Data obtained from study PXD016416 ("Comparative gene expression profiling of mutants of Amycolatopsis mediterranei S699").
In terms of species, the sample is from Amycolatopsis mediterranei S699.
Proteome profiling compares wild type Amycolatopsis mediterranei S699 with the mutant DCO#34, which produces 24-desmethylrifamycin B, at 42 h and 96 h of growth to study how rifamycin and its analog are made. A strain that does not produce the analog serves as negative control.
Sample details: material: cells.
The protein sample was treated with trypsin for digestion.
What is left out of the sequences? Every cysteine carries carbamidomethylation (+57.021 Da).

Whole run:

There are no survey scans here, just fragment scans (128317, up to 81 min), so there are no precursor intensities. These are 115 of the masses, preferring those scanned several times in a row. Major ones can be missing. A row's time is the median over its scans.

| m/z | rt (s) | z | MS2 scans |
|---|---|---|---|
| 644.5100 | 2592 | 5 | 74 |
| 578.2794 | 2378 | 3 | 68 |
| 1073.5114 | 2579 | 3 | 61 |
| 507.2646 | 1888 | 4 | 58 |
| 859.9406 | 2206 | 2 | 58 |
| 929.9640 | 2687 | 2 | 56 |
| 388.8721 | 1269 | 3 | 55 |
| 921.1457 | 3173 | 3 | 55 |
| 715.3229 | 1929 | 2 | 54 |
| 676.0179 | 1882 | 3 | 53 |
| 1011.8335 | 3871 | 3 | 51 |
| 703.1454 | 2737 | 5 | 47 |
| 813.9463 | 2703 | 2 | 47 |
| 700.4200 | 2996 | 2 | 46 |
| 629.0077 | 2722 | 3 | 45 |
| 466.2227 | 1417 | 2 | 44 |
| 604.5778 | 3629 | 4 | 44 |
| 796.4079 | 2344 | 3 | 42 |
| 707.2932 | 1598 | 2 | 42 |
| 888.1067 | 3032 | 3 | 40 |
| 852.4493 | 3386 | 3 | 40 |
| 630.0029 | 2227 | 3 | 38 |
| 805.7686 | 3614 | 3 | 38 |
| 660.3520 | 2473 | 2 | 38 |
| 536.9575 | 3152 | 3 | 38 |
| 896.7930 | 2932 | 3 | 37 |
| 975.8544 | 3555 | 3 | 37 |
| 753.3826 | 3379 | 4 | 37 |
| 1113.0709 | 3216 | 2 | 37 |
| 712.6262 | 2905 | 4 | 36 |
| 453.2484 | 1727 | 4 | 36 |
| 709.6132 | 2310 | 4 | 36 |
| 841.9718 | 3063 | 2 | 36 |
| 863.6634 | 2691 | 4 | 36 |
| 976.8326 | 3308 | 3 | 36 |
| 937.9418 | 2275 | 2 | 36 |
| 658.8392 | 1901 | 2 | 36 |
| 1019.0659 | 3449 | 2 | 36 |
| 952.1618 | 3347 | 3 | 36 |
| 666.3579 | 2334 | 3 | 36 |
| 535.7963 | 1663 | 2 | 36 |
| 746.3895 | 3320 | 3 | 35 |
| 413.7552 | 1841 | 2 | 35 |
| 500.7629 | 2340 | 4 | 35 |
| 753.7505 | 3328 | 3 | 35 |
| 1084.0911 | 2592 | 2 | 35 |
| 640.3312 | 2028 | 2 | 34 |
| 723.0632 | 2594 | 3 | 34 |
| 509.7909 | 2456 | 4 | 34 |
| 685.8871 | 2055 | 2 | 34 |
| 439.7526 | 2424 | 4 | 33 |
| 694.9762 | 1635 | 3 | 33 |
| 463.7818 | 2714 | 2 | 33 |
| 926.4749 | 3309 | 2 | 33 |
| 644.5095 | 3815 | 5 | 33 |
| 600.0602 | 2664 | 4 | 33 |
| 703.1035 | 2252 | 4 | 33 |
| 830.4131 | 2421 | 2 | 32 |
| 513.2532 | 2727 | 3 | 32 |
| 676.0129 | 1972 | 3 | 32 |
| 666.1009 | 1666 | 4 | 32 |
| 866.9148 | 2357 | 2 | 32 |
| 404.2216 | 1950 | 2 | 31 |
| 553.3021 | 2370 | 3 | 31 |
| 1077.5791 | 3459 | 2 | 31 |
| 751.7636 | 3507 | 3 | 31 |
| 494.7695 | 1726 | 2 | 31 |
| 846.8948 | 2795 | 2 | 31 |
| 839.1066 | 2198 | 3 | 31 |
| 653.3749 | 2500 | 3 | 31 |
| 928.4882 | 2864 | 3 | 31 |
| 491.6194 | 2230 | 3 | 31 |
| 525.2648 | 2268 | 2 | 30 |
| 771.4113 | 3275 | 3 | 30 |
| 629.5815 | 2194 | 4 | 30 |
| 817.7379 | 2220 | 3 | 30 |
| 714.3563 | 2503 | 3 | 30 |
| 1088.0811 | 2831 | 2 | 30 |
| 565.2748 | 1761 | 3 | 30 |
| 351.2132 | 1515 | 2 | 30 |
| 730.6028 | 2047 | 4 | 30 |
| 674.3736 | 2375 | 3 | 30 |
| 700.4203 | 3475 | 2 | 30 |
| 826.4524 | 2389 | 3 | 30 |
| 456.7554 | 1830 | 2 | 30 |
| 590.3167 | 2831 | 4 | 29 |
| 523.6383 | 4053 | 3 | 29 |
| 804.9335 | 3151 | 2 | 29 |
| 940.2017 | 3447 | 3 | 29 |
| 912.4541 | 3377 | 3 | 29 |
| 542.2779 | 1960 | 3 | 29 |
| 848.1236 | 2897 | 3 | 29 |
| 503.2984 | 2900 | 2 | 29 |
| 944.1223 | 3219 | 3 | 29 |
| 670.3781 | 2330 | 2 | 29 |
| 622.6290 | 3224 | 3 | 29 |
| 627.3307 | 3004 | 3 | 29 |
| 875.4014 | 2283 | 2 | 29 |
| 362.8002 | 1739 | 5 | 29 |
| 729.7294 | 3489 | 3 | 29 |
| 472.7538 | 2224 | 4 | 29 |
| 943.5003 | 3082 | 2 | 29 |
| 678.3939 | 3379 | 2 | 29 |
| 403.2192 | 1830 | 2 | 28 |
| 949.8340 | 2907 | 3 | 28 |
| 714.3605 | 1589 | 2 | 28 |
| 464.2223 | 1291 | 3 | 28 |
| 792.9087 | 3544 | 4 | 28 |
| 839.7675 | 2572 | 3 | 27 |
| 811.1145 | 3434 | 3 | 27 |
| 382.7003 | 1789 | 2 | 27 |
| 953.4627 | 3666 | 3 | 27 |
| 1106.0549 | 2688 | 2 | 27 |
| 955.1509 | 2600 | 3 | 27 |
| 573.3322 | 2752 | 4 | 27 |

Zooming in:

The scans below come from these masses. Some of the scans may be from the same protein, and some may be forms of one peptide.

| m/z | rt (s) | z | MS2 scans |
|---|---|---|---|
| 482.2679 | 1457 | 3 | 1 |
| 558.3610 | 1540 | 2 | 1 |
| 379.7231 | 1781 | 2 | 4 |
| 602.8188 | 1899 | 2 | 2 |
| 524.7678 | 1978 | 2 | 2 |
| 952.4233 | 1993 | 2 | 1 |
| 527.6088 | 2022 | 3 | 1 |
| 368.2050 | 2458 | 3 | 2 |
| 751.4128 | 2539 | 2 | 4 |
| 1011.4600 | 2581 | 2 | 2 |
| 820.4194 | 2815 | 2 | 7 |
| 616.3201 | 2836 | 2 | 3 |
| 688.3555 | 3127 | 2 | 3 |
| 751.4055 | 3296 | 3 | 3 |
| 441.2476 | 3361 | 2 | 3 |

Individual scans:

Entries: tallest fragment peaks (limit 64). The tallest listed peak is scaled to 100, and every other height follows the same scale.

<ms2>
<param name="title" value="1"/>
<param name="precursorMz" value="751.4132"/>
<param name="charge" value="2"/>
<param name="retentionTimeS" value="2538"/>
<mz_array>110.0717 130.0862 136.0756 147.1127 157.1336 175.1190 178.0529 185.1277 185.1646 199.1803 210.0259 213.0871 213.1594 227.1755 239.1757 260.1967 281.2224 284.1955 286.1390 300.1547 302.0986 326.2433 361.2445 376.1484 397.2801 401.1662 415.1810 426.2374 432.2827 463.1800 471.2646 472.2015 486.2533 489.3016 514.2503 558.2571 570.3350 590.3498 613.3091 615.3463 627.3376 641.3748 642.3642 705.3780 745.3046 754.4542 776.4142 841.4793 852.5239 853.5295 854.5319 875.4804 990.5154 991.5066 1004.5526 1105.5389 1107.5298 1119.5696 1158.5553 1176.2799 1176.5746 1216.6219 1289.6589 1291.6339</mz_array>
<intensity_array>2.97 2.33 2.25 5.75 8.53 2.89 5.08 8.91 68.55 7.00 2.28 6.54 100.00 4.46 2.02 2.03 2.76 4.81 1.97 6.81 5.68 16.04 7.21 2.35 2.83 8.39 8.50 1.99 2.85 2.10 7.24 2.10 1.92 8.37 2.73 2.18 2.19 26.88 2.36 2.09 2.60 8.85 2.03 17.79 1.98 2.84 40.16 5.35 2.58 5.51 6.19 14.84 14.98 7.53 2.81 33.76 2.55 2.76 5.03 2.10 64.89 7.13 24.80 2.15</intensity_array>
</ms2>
What it could be: {"VLIADDVADTGATLK": "near certain, 99%"}
Fragment ions: 130.0862 [y1-NH3], 147.1127 [y1], 157.1336 [int(IA-CO)], 185.1277 [int(IA)], 185.1646 [a2], 199.1803 [int(LI-CO)], 213.1594 [b2], 227.1755 [int(LI)], 260.1967 [y2], 286.1390 [int(DVA)], 300.1547 [int(IAD)], 302.0986 [int(ADD)], 326.2433 [b3], 361.2445 [y3], 397.2801 [b4], 401.1662 [int(ADDV)], 415.1810 [int(IADD)], 432.2827 [y4], 489.3016 [y5], 590.3498 [y6], 627.3376 [b6], 705.3780 [y7], 776.4142 [y8], 875.4804 [y9], 990.5154 [y10], 1105.5389 [y11], 1158.5553 [y12-H2O], 1176.5746 [y12], 1289.6589 [y13]

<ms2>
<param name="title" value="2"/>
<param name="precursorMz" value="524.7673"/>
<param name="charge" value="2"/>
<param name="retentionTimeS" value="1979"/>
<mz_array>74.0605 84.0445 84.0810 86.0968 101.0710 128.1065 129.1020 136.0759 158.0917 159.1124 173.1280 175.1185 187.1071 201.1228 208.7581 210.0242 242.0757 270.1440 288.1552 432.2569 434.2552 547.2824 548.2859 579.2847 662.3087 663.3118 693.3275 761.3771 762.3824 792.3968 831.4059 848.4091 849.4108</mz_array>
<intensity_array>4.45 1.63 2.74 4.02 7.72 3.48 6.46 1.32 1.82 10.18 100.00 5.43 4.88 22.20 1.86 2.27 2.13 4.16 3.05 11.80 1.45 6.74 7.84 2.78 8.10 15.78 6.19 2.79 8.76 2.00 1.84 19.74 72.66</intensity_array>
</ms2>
What it could be: {"TVSVDDTGVR": "near certain, 99%"}
Fragment ions: 74.0605 [a1], 158.0917 [y1-NH3], 159.1124 [int(VS-CO)], 173.1280 [a2], 175.1185 [y1], 187.1071 [int(VS)], 201.1228 [b2], 270.1440 [b3-H2O], 288.1552 [b3], 432.2569 [y4], 547.2824 [y5], 662.3087 [y6], 761.3771 [y7], 848.4091 [y8]

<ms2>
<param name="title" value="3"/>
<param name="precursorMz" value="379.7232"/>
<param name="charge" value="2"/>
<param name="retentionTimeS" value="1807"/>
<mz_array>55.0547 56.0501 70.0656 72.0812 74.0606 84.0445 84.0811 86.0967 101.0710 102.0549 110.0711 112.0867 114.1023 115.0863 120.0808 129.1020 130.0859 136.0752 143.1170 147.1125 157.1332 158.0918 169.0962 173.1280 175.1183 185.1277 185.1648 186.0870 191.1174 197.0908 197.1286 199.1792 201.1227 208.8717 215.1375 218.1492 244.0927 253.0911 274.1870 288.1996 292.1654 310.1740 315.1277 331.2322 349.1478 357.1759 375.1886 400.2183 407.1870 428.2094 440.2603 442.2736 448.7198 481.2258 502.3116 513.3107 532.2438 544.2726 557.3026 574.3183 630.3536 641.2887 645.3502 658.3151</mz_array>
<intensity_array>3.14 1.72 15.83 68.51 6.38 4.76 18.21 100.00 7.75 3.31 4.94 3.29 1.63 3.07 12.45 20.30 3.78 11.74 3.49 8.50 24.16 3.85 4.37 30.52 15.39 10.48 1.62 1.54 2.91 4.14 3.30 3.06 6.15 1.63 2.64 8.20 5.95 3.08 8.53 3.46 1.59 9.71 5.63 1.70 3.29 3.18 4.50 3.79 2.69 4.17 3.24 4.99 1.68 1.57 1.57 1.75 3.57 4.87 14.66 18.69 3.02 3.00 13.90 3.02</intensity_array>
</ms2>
What it could be: {"LAGGEIAK": "near certain, 98%"}
Fragment ions: 84.0445 [Imm-E-H2O], 84.0811 [Imm-K-NH3], 86.0967 [Imm-L/I], 102.0549 [Imm-E], 129.1020 [y1-H2O], 130.0859 [y1-NH3], 147.1125 [y1], 157.1332 [a2], 185.1277 [b2], 186.0870 [int(AGG)], 201.1227 [y2-NH3], 218.1492 [y2], 244.0927 [int(GGE)], 315.1277 [int(AGGE)], 331.2322 [y3], 357.1759 [int(GGEI)], 400.2183 [a5], 428.2094 [b5], 574.3183 [y6], 645.3502 [y7]

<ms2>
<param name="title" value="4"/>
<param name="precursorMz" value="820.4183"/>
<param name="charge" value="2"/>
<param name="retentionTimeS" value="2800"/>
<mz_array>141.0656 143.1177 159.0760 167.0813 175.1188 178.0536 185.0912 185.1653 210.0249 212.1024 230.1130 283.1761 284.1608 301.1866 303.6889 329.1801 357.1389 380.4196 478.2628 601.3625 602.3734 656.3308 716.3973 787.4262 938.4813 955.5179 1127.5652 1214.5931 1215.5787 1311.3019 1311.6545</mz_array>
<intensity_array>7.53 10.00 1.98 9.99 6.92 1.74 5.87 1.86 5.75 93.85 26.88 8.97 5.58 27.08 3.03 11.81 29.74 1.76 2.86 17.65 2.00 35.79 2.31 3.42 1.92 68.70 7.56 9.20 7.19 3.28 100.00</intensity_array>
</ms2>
What it could be: {"GTAVPSGDPAADALIER": "near certain, 99%"}
Fragment ions: 141.0656 [b2-H2O], 159.0760 [b2], 167.0813 [int(PS-H2O)], 175.1188 [y1], 185.0912 [int(PS)], 212.1024 [b3-H2O], 230.1130 [b3], 284.1608 [int(VPS)], 301.1866 [a4], 329.1801 [b4], 357.1389 [int(PSGD)], 478.2628 [y9^2], 601.3625 [y5], 656.3308 [y13^2], 716.3973 [y6], 787.4262 [y7], 938.4813 [y9-NH3], 955.5179 [y9], 1127.5652 [y11], 1214.5931 [y12], 1311.6545 [y13]

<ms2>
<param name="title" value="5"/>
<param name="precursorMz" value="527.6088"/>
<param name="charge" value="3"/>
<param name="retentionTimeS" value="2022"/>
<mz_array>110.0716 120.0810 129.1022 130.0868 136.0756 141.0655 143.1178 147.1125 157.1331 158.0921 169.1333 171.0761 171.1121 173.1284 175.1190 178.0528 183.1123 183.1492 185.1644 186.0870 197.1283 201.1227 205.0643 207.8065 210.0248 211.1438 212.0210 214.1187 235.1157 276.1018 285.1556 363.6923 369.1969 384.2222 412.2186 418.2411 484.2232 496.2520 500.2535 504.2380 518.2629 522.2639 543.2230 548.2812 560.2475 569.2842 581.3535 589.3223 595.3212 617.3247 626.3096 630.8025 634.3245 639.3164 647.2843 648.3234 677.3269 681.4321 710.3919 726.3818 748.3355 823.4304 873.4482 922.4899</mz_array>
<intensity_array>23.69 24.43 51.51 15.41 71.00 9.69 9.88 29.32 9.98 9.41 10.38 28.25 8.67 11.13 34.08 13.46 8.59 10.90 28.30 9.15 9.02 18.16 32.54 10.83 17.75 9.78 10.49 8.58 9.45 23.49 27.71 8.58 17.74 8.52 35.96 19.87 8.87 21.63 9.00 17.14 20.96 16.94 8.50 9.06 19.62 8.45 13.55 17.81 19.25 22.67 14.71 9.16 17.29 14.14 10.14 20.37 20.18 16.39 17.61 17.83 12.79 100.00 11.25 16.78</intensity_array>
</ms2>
What it could be: {"M(+15.99)GAVNAVVPHAELEK": "near certain, 99%"}
Fragment ions: 110.0716 [Imm-H], 129.1022 [y1-H2O], 130.0868 [y1-NH3], 141.0655 [b2-CH4SO], 147.1125 [y1], 205.0643 [b2], 276.1018 [b3], 285.1556 [int(AVN)], 363.6923 [y6^2], 384.2222 [int(VNAV)], 412.2186 [y7^2], 496.2520 [b6-CH4SO], 543.2230 [b6-NH3], 548.2812 [int(PHAEL)], 560.2475 [b6], 589.3223 [y5], 595.3212 [y11-NH3^2], 677.3269 [int(PHAELE)], 726.3818 [y6], 823.4304 [y7], 922.4899 [y8]

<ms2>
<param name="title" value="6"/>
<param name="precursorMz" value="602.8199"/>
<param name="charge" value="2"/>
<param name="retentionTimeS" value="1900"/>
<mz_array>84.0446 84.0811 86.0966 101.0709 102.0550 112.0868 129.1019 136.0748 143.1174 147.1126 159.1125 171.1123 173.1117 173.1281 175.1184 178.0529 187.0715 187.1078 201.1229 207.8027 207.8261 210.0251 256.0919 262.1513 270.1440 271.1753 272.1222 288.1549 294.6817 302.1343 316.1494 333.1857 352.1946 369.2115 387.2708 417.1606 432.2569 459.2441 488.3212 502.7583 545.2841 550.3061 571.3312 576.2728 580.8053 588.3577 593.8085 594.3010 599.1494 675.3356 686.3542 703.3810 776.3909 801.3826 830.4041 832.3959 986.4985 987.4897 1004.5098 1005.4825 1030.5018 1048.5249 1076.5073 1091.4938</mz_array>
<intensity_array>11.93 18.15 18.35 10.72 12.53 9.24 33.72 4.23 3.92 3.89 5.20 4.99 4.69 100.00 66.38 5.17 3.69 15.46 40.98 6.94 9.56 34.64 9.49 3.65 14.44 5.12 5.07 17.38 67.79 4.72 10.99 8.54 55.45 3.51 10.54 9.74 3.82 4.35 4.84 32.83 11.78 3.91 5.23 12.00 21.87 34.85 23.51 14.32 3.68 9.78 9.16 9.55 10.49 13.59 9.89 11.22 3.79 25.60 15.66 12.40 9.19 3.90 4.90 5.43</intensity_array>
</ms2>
Relative to scan 2, the neutral mass is about 156.11 Da heavier. Recurring here: that scan's b2, b3 and y1. Shifted by that mass: that scan's y4 to 588.3577 (y5 here), y5 to 703.3810 (y6 here), y8 to 1004.5098 (y9 here).
What it could be: {"TVSVDDTGVRR": "near certain, 99%"}
Fragment ions: 112.0868 [Imm-R-NH3], 159.1125 [int(VS-CO)], 173.1281 [a2], 175.1184 [y1], 187.1078 [int(VS)], 201.1229 [b2], 270.1440 [b3-H2O], 288.1549 [b3], 294.6817 [y5^2], 302.1343 [int(SVD)], 352.1946 [y6^2], 369.2115 [b4-H2O], 417.1606 [int(SVDD)], 459.2441 [y8^2], 502.7583 [y9^2], 571.3312 [y5-NH3], 588.3577 [y5], 593.8085 [p-H2O^2], 594.3010 [p-NH3^2], 686.3542 [y6-NH3], 703.3810 [y6], 801.3826 [y7-NH3], 986.4985 [y9-H2O], 987.4897 [y9-NH3], 1004.5098 [y9]

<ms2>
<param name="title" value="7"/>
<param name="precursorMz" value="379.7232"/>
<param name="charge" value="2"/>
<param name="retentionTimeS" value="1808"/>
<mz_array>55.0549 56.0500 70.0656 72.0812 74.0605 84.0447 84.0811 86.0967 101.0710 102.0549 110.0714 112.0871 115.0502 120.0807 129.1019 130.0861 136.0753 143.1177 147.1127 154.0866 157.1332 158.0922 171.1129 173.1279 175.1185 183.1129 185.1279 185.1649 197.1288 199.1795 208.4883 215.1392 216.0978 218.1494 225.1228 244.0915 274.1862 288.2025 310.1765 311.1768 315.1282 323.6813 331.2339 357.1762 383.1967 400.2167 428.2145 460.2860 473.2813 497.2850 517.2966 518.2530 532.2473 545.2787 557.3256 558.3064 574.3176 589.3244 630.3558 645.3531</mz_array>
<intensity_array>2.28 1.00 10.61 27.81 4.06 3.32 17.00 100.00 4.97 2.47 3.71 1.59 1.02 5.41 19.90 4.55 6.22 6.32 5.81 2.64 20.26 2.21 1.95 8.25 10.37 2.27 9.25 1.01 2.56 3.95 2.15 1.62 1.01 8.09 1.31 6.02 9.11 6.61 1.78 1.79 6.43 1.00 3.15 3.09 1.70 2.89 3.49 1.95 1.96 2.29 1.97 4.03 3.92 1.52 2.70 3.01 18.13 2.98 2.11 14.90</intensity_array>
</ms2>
The same precursor as scan 3 and at about the same time. Shared peaks include scan 3's b2, b5, y1, y2, y3, y6 and y7.
What it could be: {"LAGGEIAK": "near certain, 99%"}
Fragment ions: 84.0447 [Imm-E-H2O], 84.0811 [Imm-K-NH3], 86.0967 [Imm-L/I], 102.0549 [Imm-E], 115.0502 [int(GG)], 129.1019 [y1-H2O], 130.0861 [y1-NH3], 147.1127 [y1], 157.1332 [a2], 185.1279 [b2], 218.1494 [y2], 244.0915 [int(GGE)], 315.1282 [int(AGGE)], 331.2339 [y3], 357.1762 [int(GGEI)], 400.2167 [a5], 428.2145 [b5], 517.2966 [y5], 574.3176 [y6], 645.3531 [y7]

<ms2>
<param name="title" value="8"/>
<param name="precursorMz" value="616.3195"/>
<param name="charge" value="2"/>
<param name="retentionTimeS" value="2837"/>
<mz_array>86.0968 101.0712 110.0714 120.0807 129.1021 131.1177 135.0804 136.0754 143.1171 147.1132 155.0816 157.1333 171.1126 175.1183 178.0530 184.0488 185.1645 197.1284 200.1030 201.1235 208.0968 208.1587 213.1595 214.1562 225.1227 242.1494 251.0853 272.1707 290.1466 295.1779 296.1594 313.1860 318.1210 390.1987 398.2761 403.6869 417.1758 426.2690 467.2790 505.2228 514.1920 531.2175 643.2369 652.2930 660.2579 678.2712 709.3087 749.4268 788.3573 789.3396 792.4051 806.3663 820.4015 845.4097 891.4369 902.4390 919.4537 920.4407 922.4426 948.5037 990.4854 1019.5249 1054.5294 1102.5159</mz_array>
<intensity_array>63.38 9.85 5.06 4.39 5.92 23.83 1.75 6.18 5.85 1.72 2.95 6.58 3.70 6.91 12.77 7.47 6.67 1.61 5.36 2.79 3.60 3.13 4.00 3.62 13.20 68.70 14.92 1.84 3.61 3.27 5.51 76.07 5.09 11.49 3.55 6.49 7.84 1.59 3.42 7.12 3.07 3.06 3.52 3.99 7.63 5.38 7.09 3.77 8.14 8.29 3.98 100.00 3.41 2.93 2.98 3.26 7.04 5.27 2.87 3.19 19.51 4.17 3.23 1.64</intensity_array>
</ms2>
What it could be: {"LQALPGFDNEK": "near certain, 99%"}
Fragment ions: 86.0968 [Imm-L/I], 101.0712 [Imm-Q], 120.0807 [Imm-F], 129.1021 [y1-H2O], 147.1132 [y1], 155.0816 [int(PG)], 200.1030 [int(QA)], 214.1562 [a2], 225.1227 [b2-NH3], 242.1494 [b2], 295.1779 [b3-H2O], 296.1594 [b3-NH3], 313.1860 [b3], 390.1987 [y3], 398.2761 [a4], 403.6869 [y7^2], 417.1758 [int(PGFD)], 426.2690 [b4], 505.2228 [y4], 531.2175 [int(PGFDN)], 652.2930 [y5], 660.2579 [int(PGFDNE)], 709.3087 [y6], 788.3573 [y7-H2O], 789.3396 [y7-NH3], 806.3663 [y7], 919.4537 [y8], 990.4854 [y9]

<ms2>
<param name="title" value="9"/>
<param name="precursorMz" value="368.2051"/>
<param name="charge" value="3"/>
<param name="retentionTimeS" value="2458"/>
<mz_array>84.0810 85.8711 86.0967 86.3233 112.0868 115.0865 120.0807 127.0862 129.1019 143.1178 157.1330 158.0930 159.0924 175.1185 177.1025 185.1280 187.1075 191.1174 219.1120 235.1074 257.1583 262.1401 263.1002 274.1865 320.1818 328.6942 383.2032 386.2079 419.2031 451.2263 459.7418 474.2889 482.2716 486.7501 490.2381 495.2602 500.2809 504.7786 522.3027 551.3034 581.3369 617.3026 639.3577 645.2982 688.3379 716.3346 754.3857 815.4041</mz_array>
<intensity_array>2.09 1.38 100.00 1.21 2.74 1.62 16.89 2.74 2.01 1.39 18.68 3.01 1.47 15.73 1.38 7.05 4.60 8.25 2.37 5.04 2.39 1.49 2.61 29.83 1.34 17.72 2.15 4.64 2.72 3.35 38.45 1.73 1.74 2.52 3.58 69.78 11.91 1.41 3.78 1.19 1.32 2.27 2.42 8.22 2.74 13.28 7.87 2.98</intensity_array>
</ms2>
What it could be: {"IAFDRPEVR": "near certain, 99%"}
Fragment ions: 86.0967 [Imm-L/I], 112.0868 [Imm-R-NH3], 120.0807 [Imm-F], 157.1330 [a2], 158.0930 [y1-NH3], 175.1185 [y1], 185.1280 [b2], 191.1174 [int(AF-CO)], 219.1120 [int(AF)], 235.1074 [int(FD-CO)], 257.1583 [y2-NH3], 263.1002 [int(FD)], 274.1865 [y2], 320.1818 [y5-NH3^2], 328.6942 [y5^2], 383.2032 [int(RPE)], 386.2079 [y6^2], 419.2031 [int(FDR)], 451.2263 [y7-NH3^2], 459.7418 [y7^2], 482.2716 [y4-H2O], 486.7501 [y8-NH3^2], 490.2381 [int(AFDR)], 495.2602 [y8^2], 500.2809 [y4], 639.3577 [y5-NH3], 754.3857 [y6-NH3]

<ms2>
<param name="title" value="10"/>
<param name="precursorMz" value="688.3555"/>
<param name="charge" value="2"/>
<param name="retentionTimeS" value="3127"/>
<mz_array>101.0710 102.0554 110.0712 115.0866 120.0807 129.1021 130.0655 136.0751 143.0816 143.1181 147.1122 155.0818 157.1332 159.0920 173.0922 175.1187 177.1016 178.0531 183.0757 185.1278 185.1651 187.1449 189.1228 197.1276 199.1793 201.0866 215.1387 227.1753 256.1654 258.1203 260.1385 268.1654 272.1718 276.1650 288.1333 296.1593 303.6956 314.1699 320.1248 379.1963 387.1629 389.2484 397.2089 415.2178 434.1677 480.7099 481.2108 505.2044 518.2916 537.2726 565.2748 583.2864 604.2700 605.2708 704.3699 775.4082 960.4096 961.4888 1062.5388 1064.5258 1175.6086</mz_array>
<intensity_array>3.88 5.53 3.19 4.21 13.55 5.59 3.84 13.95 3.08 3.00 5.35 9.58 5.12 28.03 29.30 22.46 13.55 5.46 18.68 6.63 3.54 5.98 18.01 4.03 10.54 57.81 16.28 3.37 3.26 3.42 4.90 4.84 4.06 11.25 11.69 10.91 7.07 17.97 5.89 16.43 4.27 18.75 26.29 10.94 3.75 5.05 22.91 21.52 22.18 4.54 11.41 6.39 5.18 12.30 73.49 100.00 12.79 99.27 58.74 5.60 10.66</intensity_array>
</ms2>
What it could be: {"EALTWAWEITR": "near certain, 99%"}
Fragment ions: 102.0554 [a1], 157.1332 [int(AL-CO)], 159.0920 [Imm-W], 173.0922 [a2], 175.1187 [y1], 183.0757 [b2-H2O], 185.1278 [int(AL)], 187.1449 [int(LT-CO)], 197.1276 [int(LT-H2O)], 201.0866 [b2], 215.1387 [int(LT)], 260.1385 [int(TW-CO)], 276.1650 [y2], 288.1333 [int(TW)], 296.1593 [b3-H2O], 314.1699 [b3], 387.1629 [int(AWE)], 389.2484 [y3], 397.2089 [b4-H2O], 415.2178 [b4], 518.2916 [y4], 583.2864 [b5-H2O], 704.3699 [y5], 775.4082 [y6], 961.4888 [y7], 1062.5388 [y8], 1175.6086 [y9]

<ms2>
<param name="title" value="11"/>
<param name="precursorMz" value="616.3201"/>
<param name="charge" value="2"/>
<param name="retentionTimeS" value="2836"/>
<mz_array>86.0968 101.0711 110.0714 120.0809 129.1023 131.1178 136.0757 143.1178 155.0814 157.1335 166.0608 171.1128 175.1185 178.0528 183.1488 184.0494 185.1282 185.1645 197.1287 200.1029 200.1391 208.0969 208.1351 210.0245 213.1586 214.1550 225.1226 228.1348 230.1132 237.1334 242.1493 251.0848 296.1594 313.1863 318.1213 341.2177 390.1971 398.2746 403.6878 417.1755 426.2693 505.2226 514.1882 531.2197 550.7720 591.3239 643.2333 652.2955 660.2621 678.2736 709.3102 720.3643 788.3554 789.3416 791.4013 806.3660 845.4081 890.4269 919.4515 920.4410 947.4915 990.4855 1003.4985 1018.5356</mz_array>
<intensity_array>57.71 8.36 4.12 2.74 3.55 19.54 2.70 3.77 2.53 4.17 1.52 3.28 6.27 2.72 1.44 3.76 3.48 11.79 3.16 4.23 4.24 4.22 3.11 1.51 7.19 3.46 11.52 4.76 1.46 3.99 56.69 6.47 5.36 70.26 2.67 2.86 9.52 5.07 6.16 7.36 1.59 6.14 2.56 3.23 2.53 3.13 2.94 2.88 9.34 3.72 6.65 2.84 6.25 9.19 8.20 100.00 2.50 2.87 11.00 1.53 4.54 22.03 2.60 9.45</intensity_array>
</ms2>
Same precursor as scan 8 and at about the same time. Recurring here: that scan's y3, y4, y5, y6, y7, y7^2, y8 and y9.
What it could be: {"LQALPGFDNEK": "near certain, 99%"}
Fragment ions: 86.0968 [Imm-L/I], 101.0711 [Imm-Q], 120.0809 [Imm-F], 129.1023 [y1-H2O], 155.0814 [int(PG)], 157.1335 [int(AL-CO)], 185.1282 [int(AL)], 200.1029 [int(QA)], 214.1550 [a2], 225.1226 [b2-NH3], 242.1493 [b2], 296.1594 [b3-NH3], 313.1863 [b3], 390.1971 [y3], 398.2746 [a4], 403.6878 [y7^2], 417.1755 [int(PGFD)], 426.2693 [b4], 505.2226 [y4], 531.2197 [int(PGFDN)], 550.7720 [y10-H2O^2], 652.2955 [y5], 660.2621 [int(PGFDNE)], 709.3102 [y6], 788.3554 [y7-H2O], 789.3416 [y7-NH3], 806.3660 [y7], 919.4515 [y8], 990.4855 [y9]

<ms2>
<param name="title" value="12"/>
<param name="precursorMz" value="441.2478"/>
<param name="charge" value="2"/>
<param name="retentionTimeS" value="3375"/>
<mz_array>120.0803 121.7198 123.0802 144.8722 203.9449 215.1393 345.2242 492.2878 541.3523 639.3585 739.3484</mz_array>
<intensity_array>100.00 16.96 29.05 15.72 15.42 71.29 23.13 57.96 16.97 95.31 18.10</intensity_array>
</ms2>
What it could be: {"EIFFLGR": "near certain, 98%"}
Fragment ions: 120.0803 [Imm-F], 215.1393 [a2], 345.2242 [y3], 492.2878 [y4], 639.3585 [y5]

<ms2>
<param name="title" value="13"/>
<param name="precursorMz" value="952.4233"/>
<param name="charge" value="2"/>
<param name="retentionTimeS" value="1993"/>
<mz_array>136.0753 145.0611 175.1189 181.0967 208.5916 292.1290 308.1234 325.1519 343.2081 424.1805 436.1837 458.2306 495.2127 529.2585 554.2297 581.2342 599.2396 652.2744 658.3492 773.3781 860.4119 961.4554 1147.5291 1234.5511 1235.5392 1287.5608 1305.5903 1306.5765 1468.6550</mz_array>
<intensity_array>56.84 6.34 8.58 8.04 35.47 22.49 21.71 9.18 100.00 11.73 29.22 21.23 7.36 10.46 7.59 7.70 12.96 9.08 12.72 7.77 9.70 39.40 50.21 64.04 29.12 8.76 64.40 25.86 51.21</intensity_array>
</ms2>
What it could be: {"SGYQYASGETSDTVDPAR": "near certain, 99%"}
Fragment ions: 136.0753 [Imm-Y], 145.0611 [b2], 175.1189 [y1], 292.1290 [int(YQ)], 308.1234 [b3], 343.2081 [y3], 436.1837 [b4], 458.2306 [y4], 581.2342 [b5-H2O], 599.2396 [b5], 652.2744 [b6-H2O], 658.3492 [y6], 773.3781 [y7], 860.4119 [y8], 961.4554 [y9], 1147.5291 [y11], 1234.5511 [y12], 1305.5903 [y13], 1468.6550 [y14]

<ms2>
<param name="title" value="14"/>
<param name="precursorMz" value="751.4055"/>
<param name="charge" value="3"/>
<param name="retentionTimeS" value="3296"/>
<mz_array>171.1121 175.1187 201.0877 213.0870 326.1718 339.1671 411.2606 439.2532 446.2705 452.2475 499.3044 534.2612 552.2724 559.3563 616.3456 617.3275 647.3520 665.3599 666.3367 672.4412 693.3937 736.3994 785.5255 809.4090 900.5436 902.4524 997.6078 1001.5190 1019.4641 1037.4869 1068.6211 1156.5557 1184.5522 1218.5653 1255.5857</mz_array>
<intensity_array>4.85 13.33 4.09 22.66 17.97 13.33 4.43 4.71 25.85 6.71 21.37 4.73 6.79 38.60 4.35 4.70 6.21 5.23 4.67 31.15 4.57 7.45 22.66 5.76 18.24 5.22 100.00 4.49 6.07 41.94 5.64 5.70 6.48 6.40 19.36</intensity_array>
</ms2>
What it could be: {"ELAHTIAEDGFAPDLILSIAR": "near certain, 99%"}
Fragment ions: 175.1187 [y1], 201.0877 [int(AE)], 213.0870 [int(PD)], 326.1718 [int(PDL)], 439.2532 [int(PDLI)], 446.2705 [y4], 499.3044 [y9^2], 534.2612 [b5-H2O], 552.2724 [b5], 559.3563 [y5], 647.3520 [b6-H2O], 665.3599 [b6], 672.4412 [y6], 736.3994 [b7], 785.5255 [y7], 900.5436 [y8], 997.6078 [y9], 1019.4641 [b10-H2O], 1037.4869 [b10], 1068.6211 [y10], 1156.5557 [a11], 1184.5522 [b11], 1255.5857 [b12]

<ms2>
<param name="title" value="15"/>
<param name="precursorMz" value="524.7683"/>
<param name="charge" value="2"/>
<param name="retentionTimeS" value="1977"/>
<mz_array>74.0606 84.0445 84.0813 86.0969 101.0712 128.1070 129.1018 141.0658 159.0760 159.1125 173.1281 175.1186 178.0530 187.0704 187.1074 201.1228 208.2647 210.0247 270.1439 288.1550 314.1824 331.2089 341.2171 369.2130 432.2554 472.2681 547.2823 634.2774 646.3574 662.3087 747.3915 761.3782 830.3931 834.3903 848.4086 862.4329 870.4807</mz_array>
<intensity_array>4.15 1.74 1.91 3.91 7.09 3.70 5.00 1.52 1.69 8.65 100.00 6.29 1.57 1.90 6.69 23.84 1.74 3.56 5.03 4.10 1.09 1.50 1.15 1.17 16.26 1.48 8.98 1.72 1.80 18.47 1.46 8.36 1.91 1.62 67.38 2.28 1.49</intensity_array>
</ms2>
Same precursor as scan 2 and at about the same time. The peaks in common include scan 2's b2, b3, y1, y4, y5, y6, y7 and y8.
What it could be: {"TVSVDDTGVR": "near certain, 99%"}
Fragment ions: 74.0606 [a1], 141.0658 [int(TG-H2O)], 159.0760 [int(TG)], 159.1125 [int(VS-CO)], 173.1281 [a2], 175.1186 [y1], 187.1074 [int(VS)], 201.1228 [b2], 270.1439 [b3-H2O], 288.1550 [b3], 314.1824 [y3-NH3], 331.2089 [y3], 369.2130 [b4-H2O], 432.2554 [y4], 547.2823 [y5], 662.3087 [y6], 761.3782 [y7], 830.3931 [y8-H2O], 848.4086 [y8]

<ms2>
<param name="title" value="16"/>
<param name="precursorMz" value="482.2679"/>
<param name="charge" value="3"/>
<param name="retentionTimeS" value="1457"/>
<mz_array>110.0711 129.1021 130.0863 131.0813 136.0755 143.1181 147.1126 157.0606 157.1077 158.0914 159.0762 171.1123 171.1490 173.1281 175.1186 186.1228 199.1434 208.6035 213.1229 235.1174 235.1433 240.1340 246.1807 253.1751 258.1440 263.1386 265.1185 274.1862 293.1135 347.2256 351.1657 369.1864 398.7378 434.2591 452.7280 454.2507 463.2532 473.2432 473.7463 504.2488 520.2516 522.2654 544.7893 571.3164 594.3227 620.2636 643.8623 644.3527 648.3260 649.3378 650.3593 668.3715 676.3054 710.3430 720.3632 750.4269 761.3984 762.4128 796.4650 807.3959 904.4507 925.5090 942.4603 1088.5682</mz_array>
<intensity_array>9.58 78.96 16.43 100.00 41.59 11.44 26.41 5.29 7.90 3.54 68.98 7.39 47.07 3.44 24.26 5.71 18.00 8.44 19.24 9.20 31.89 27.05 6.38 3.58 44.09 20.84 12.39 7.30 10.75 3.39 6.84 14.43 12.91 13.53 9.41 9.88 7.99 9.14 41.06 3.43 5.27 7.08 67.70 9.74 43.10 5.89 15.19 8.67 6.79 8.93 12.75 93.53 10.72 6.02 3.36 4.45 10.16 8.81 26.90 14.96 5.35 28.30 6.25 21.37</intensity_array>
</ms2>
What it could be: {"SAVVYEKPHSTVK": "very likely, 90%"}
Fragment ions: 110.0711 [Imm-H], 129.1021 [y1-H2O], 130.0863 [y1-NH3], 131.0813 [a2], 136.0755 [Imm-Y], 143.1181 [int(AV-CO)], 147.1126 [y1], 159.0762 [b2], 171.1123 [int(AV)], 171.1490 [int(VV-CO)], 199.1434 [int(VV)], 235.1174 [int(PH)], 235.1433 [int(VY-CO)], 240.1340 [b3-H2O], 246.1807 [y2], 258.1440 [b3], 263.1386 [int(VY)], 265.1185 [int(YE-CO)], 293.1135 [int(YE)], 347.2256 [y3], 398.7378 [y7^2], 434.2591 [y4], 454.2507 [y8-H2O^2], 463.2532 [y8^2], 522.2654 [int(PHSTV)], 544.7893 [y9^2], 571.3164 [y5], 594.3227 [y10^2], 643.8623 [y11^2], 650.3593 [y6-H2O], 668.3715 [y6], 796.4650 [y7], 925.5090 [y8], 1088.5682 [y9]

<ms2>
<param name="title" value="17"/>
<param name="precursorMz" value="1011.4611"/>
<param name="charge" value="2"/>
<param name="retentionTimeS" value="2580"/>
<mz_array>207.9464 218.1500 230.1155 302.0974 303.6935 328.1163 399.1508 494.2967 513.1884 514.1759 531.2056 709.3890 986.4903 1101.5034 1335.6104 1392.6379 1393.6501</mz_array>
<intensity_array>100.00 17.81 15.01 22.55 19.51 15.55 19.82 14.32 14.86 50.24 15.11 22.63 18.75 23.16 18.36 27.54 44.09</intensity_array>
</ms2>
What it could be: {"QTDADVGSFDGGYGSAYLAK": "very likely, 90%"}
Fragment ions: 218.1500 [y2], 230.1155 [b2], 302.0974 [int(DAD)], 328.1163 [b3-NH3], 399.1508 [b4-NH3], 494.2967 [y4], 513.1884 [b5-H2O], 514.1759 [b5-NH3], 531.2056 [b5], 709.3890 [y7], 986.4903 [y10], 1101.5034 [y11], 1335.6104 [y13], 1392.6379 [y14], 1393.6501 [y14 13C]

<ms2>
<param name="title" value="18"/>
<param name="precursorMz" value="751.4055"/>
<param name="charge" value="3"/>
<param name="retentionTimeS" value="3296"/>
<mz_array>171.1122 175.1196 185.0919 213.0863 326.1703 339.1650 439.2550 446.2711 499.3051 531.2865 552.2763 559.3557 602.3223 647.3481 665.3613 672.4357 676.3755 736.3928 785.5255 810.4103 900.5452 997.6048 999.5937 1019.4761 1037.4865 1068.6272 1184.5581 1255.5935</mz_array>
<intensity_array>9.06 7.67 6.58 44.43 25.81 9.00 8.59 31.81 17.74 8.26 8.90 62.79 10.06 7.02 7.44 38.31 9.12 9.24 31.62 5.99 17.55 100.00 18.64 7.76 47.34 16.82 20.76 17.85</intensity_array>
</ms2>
The same precursor as scan 14 and at about the same time. Shared peaks include that scan's y4, y5, y6, y7, y8, y9, y9^2 and y10.
What it could be: {"ELAHTIAEDGFAPDLILSIAR": "near certain, 99%"}
Fragment ions: 175.1196 [y1], 185.0919 [int(PD-CO)], 213.0863 [int(PD)], 326.1703 [int(PDL)], 439.2550 [int(PDLI)], 446.2711 [y4], 499.3051 [y9^2], 552.2763 [b5], 559.3557 [y5], 647.3481 [b6-H2O], 665.3613 [b6], 672.4357 [y6], 736.3928 [b7], 785.5255 [y7], 900.5452 [y8], 997.6048 [y9], 1019.4761 [b10-H2O], 1037.4865 [b10], 1068.6272 [y10], 1184.5581 [b11], 1255.5935 [b12]

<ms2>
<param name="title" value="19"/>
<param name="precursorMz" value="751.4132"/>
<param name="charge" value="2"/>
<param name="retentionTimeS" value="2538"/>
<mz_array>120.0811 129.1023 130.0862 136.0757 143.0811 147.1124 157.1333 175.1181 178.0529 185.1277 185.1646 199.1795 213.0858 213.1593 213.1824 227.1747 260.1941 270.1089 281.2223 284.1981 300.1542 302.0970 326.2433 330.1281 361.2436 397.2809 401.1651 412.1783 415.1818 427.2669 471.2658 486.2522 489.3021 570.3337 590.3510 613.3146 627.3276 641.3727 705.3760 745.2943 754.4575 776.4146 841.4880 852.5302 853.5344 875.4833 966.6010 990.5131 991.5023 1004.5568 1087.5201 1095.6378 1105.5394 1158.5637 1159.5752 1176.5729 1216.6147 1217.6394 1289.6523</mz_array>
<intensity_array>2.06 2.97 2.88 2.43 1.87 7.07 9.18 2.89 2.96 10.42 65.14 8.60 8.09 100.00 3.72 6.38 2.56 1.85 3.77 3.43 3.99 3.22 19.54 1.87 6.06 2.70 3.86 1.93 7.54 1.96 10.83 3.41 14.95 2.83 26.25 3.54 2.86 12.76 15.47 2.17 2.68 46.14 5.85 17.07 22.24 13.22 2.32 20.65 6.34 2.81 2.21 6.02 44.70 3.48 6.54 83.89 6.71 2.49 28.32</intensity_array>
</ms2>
Same precursor as scan 1 and at about the same time. Recurring here: scan 1's y6, y7, y8, y9, y10, y11, y12 and y13.
What it could be: {"VLIADDVADTGATLK": "near certain, 99%"}
Fragment ions: 129.1023 [y1-H2O], 130.0862 [y1-NH3], 147.1124 [y1], 157.1333 [int(IA-CO)], 185.1277 [int(IA)], 185.1646 [a2], 199.1795 [int(LI-CO)], 213.1593 [b2], 227.1747 [int(LI)], 260.1941 [y2], 300.1542 [int(IAD)], 302.0970 [int(ADD)], 326.2433 [b3], 330.1281 [int(DDV)], 361.2436 [y3], 397.2809 [b4], 401.1651 [int(ADDV)], 415.1818 [int(IADD)], 489.3021 [y5], 590.3510 [y6], 627.3276 [b6], 705.3760 [y7], 776.4146 [y8], 875.4833 [y9], 990.5131 [y10], 1087.5201 [y11-H2O], 1105.5394 [y11], 1158.5637 [y12-H2O], 1176.5729 [y12], 1289.6523 [y13]

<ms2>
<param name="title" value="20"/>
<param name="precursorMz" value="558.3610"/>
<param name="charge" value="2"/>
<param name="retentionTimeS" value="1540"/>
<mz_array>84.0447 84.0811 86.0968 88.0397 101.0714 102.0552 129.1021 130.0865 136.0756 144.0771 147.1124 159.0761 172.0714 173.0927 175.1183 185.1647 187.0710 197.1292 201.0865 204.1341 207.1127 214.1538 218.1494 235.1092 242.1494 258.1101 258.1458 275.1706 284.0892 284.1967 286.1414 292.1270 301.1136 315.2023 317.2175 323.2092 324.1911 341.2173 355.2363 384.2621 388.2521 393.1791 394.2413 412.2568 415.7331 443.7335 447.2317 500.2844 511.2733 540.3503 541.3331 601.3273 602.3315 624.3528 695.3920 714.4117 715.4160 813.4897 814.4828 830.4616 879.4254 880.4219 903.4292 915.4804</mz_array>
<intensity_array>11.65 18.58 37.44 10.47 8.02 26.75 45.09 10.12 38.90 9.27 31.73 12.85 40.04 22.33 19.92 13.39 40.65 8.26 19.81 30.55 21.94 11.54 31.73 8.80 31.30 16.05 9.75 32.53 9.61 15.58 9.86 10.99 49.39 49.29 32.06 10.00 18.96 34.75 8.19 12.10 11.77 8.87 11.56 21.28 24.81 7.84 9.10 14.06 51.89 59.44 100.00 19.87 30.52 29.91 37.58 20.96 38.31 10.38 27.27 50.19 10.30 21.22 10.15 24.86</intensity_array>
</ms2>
What it could be: not identified
Part of the spectrum fits: NGEVLTGQPAK, charge 2, m/z 557.30; its peaks: 147.1124 [y1], 172.0714 [b2], 218.1494 [y2], 301.1136 [b3], 315.2023 [y3], 500.2844 [y5], 601.3273 [y6], 714.4117 [y7]

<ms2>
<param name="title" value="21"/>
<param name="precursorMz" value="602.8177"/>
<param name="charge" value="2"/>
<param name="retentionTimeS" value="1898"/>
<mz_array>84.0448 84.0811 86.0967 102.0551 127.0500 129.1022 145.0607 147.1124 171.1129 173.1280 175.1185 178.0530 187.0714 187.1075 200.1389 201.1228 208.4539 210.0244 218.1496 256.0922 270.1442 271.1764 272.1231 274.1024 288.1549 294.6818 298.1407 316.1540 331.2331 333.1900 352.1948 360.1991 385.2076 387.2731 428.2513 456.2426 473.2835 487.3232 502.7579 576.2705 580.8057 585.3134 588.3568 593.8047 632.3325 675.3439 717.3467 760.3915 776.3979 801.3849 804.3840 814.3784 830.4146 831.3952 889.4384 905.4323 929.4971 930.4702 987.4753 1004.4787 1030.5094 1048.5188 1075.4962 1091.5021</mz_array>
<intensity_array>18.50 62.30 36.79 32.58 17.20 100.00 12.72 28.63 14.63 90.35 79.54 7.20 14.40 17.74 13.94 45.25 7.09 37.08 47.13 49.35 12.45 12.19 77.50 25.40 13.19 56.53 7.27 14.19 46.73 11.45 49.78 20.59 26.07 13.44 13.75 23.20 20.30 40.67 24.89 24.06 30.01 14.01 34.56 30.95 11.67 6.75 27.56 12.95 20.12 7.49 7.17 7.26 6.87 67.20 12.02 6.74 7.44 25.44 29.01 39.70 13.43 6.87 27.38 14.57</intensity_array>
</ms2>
The same precursor as scan 6 and at about the same time. Shared peaks include scan 6's b2, b3, y1, y5, y5^2, y6^2 and y9^2.
What it could be: {"TVSVDDTGVRR": "near certain, 99%"}
Fragment ions: 173.1280 [a2], 175.1185 [y1], 201.1228 [b2], 256.0922 [int(DTG-H2O)], 270.1442 [b3-H2O], 274.1024 [int(DTG)], 288.1549 [b3], 294.6818 [y5^2], 352.1948 [y6^2], 502.7579 [y9^2], 588.3568 [y5], 593.8047 [p-H2O^2], 801.3849 [y7-NH3], 987.4753 [y9-NH3], 1030.5094 [b10]

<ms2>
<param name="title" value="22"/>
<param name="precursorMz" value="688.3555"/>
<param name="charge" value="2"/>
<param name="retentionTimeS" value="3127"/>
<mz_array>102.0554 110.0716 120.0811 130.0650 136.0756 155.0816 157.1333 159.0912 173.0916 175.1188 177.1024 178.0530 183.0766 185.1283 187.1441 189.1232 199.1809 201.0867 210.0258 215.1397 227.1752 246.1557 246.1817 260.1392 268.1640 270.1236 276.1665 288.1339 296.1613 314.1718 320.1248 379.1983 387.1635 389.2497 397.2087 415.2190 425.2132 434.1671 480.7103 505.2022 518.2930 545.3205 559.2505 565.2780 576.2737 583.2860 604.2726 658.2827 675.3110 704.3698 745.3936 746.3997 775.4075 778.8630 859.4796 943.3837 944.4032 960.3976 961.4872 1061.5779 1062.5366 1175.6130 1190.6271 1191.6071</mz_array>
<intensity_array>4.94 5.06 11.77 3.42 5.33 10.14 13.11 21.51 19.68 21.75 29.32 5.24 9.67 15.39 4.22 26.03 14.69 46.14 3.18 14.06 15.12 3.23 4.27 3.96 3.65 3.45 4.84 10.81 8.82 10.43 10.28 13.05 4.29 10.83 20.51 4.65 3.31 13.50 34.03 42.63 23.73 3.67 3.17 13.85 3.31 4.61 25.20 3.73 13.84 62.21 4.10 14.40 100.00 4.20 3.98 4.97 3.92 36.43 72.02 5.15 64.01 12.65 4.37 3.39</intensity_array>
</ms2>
The same precursor as scan 10 and at about the same time. The peaks in common include scan 10's y2, y3, y4, y5, y6, y7, y8 and y9.
What it could be: {"EALTWAWEITR": "near certain, 99%"}
Fragment ions: 102.0554 [a1], 157.1333 [int(AL-CO)], 159.0912 [Imm-W], 173.0916 [a2], 175.1188 [y1], 183.0766 [b2-H2O], 185.1283 [int(AL)], 187.1441 [int(LT-CO)], 201.0867 [b2], 215.1397 [int(LT)], 260.1392 [int(TW-CO)], 270.1236 [int(TW-H2O)], 276.1665 [y2], 288.1339 [int(TW)], 296.1613 [b3-H2O], 314.1718 [b3], 379.1983 [y6-H2O^2], 387.1635 [int(AWE)], 389.2497 [y3], 397.2087 [b4-H2O], 415.2190 [b4], 518.2930 [y4], 583.2860 [b5-H2O], 704.3698 [y5], 775.4075 [y6], 961.4872 [y7], 1062.5366 [y8], 1175.6130 [y9]

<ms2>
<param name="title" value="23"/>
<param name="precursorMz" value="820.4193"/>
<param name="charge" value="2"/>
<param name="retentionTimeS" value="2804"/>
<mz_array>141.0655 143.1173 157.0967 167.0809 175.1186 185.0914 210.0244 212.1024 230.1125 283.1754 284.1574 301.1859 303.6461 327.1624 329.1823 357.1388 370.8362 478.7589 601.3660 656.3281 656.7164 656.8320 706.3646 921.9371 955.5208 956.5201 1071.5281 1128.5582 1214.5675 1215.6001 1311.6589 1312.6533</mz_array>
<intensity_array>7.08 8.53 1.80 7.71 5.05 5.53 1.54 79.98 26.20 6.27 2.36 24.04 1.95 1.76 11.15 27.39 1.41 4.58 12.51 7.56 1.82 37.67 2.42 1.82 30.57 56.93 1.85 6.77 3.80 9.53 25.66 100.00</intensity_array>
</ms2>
The same precursor as scan 4 and at about the same time. Shared peaks include scan 4's b3, b4, y1, y5, y9, y13 and y13^2.
What it could be: {"GTAVPSGDPAADALIER": "very likely, 90%"}
Fragment ions: 141.0655 [b2-H2O], 175.1186 [y1], 212.1024 [b3-H2O], 230.1125 [b3], 284.1574 [int(VPS)], 301.1859 [a4], 329.1823 [b4], 357.1388 [int(PSGD)], 601.3660 [y5], 656.3281 [y13^2], 955.5208 [y9], 1311.6589 [y13]

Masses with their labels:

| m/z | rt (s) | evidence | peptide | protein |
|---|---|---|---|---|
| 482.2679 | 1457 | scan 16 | SAVVYEKPHSTVK | Purine phosphoribosyltransferase (A0A9R0P704) |
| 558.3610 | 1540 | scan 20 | unknown | - |
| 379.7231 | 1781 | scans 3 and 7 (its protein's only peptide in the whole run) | LAGGEIAK | YbaK-like protein (A0A9R0NUF1) (rests on one peptide) |
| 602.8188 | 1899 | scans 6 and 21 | TVSVDDTGVRR | Uncharacterized protein (A0A9R0UCU5) |
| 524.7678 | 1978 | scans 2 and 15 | TVSVDDTGVR | Uncharacterized protein (A0A9R0UCU5) |
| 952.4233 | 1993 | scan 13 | SGYQYASGETSDTVDPAR | menB |
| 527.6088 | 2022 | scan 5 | M(+15.99)GAVNAVVPHAELEK | menB |
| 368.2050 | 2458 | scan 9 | IAFDRPEVR | menB |
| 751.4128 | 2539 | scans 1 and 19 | VLIADDVADTGATLK | Purine phosphoribosyltransferase (A0A9R0P704) |
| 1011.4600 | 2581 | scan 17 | QTDADVGSFDGGYGSAYLAK | menB |
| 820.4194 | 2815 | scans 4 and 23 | GTAVPSGDPAADALIER | Uncharacterized protein (A0A9R0UCU5) |
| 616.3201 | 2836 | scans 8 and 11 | LQALPGFDNEK | Uncharacterized protein (A0A9R0UCU5) |
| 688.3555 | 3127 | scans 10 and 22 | EALTWAWEITR | menB |
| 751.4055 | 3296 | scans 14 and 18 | ELAHTIAEDGFAPDLILSIAR | Purine phosphoribosyltransferase (A0A9R0P704) |
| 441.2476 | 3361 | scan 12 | EIFFLGR | menB |

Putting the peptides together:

- Scans 1, 14, 16, 18 and 19: 3 peptides of Purine phosphoribosyltransferase (RAM_45230, A0A9R0P704). These scans cover residues 19-39, 92-106 and 121-133 of its 165 residues.
- Scans 2, 4, 6, 8, 11, 15, 21 and 23: 4 peptides of Uncharacterized protein (RAM_39685, A0A9R0UCU5). These scans cover residues 12-22 and 65-92 of its 113 residues.
- Scans 5, 9, 10, 12, 13, 17 and 22: 6 peptides of 1,4-dihydroxy-2-naphthoyl-CoA synthase (menB, A0A9R0U5Y4). These scans cover residues 43-51, 106-123, 176-195, 204-210 and 220-245 of its 307 residues.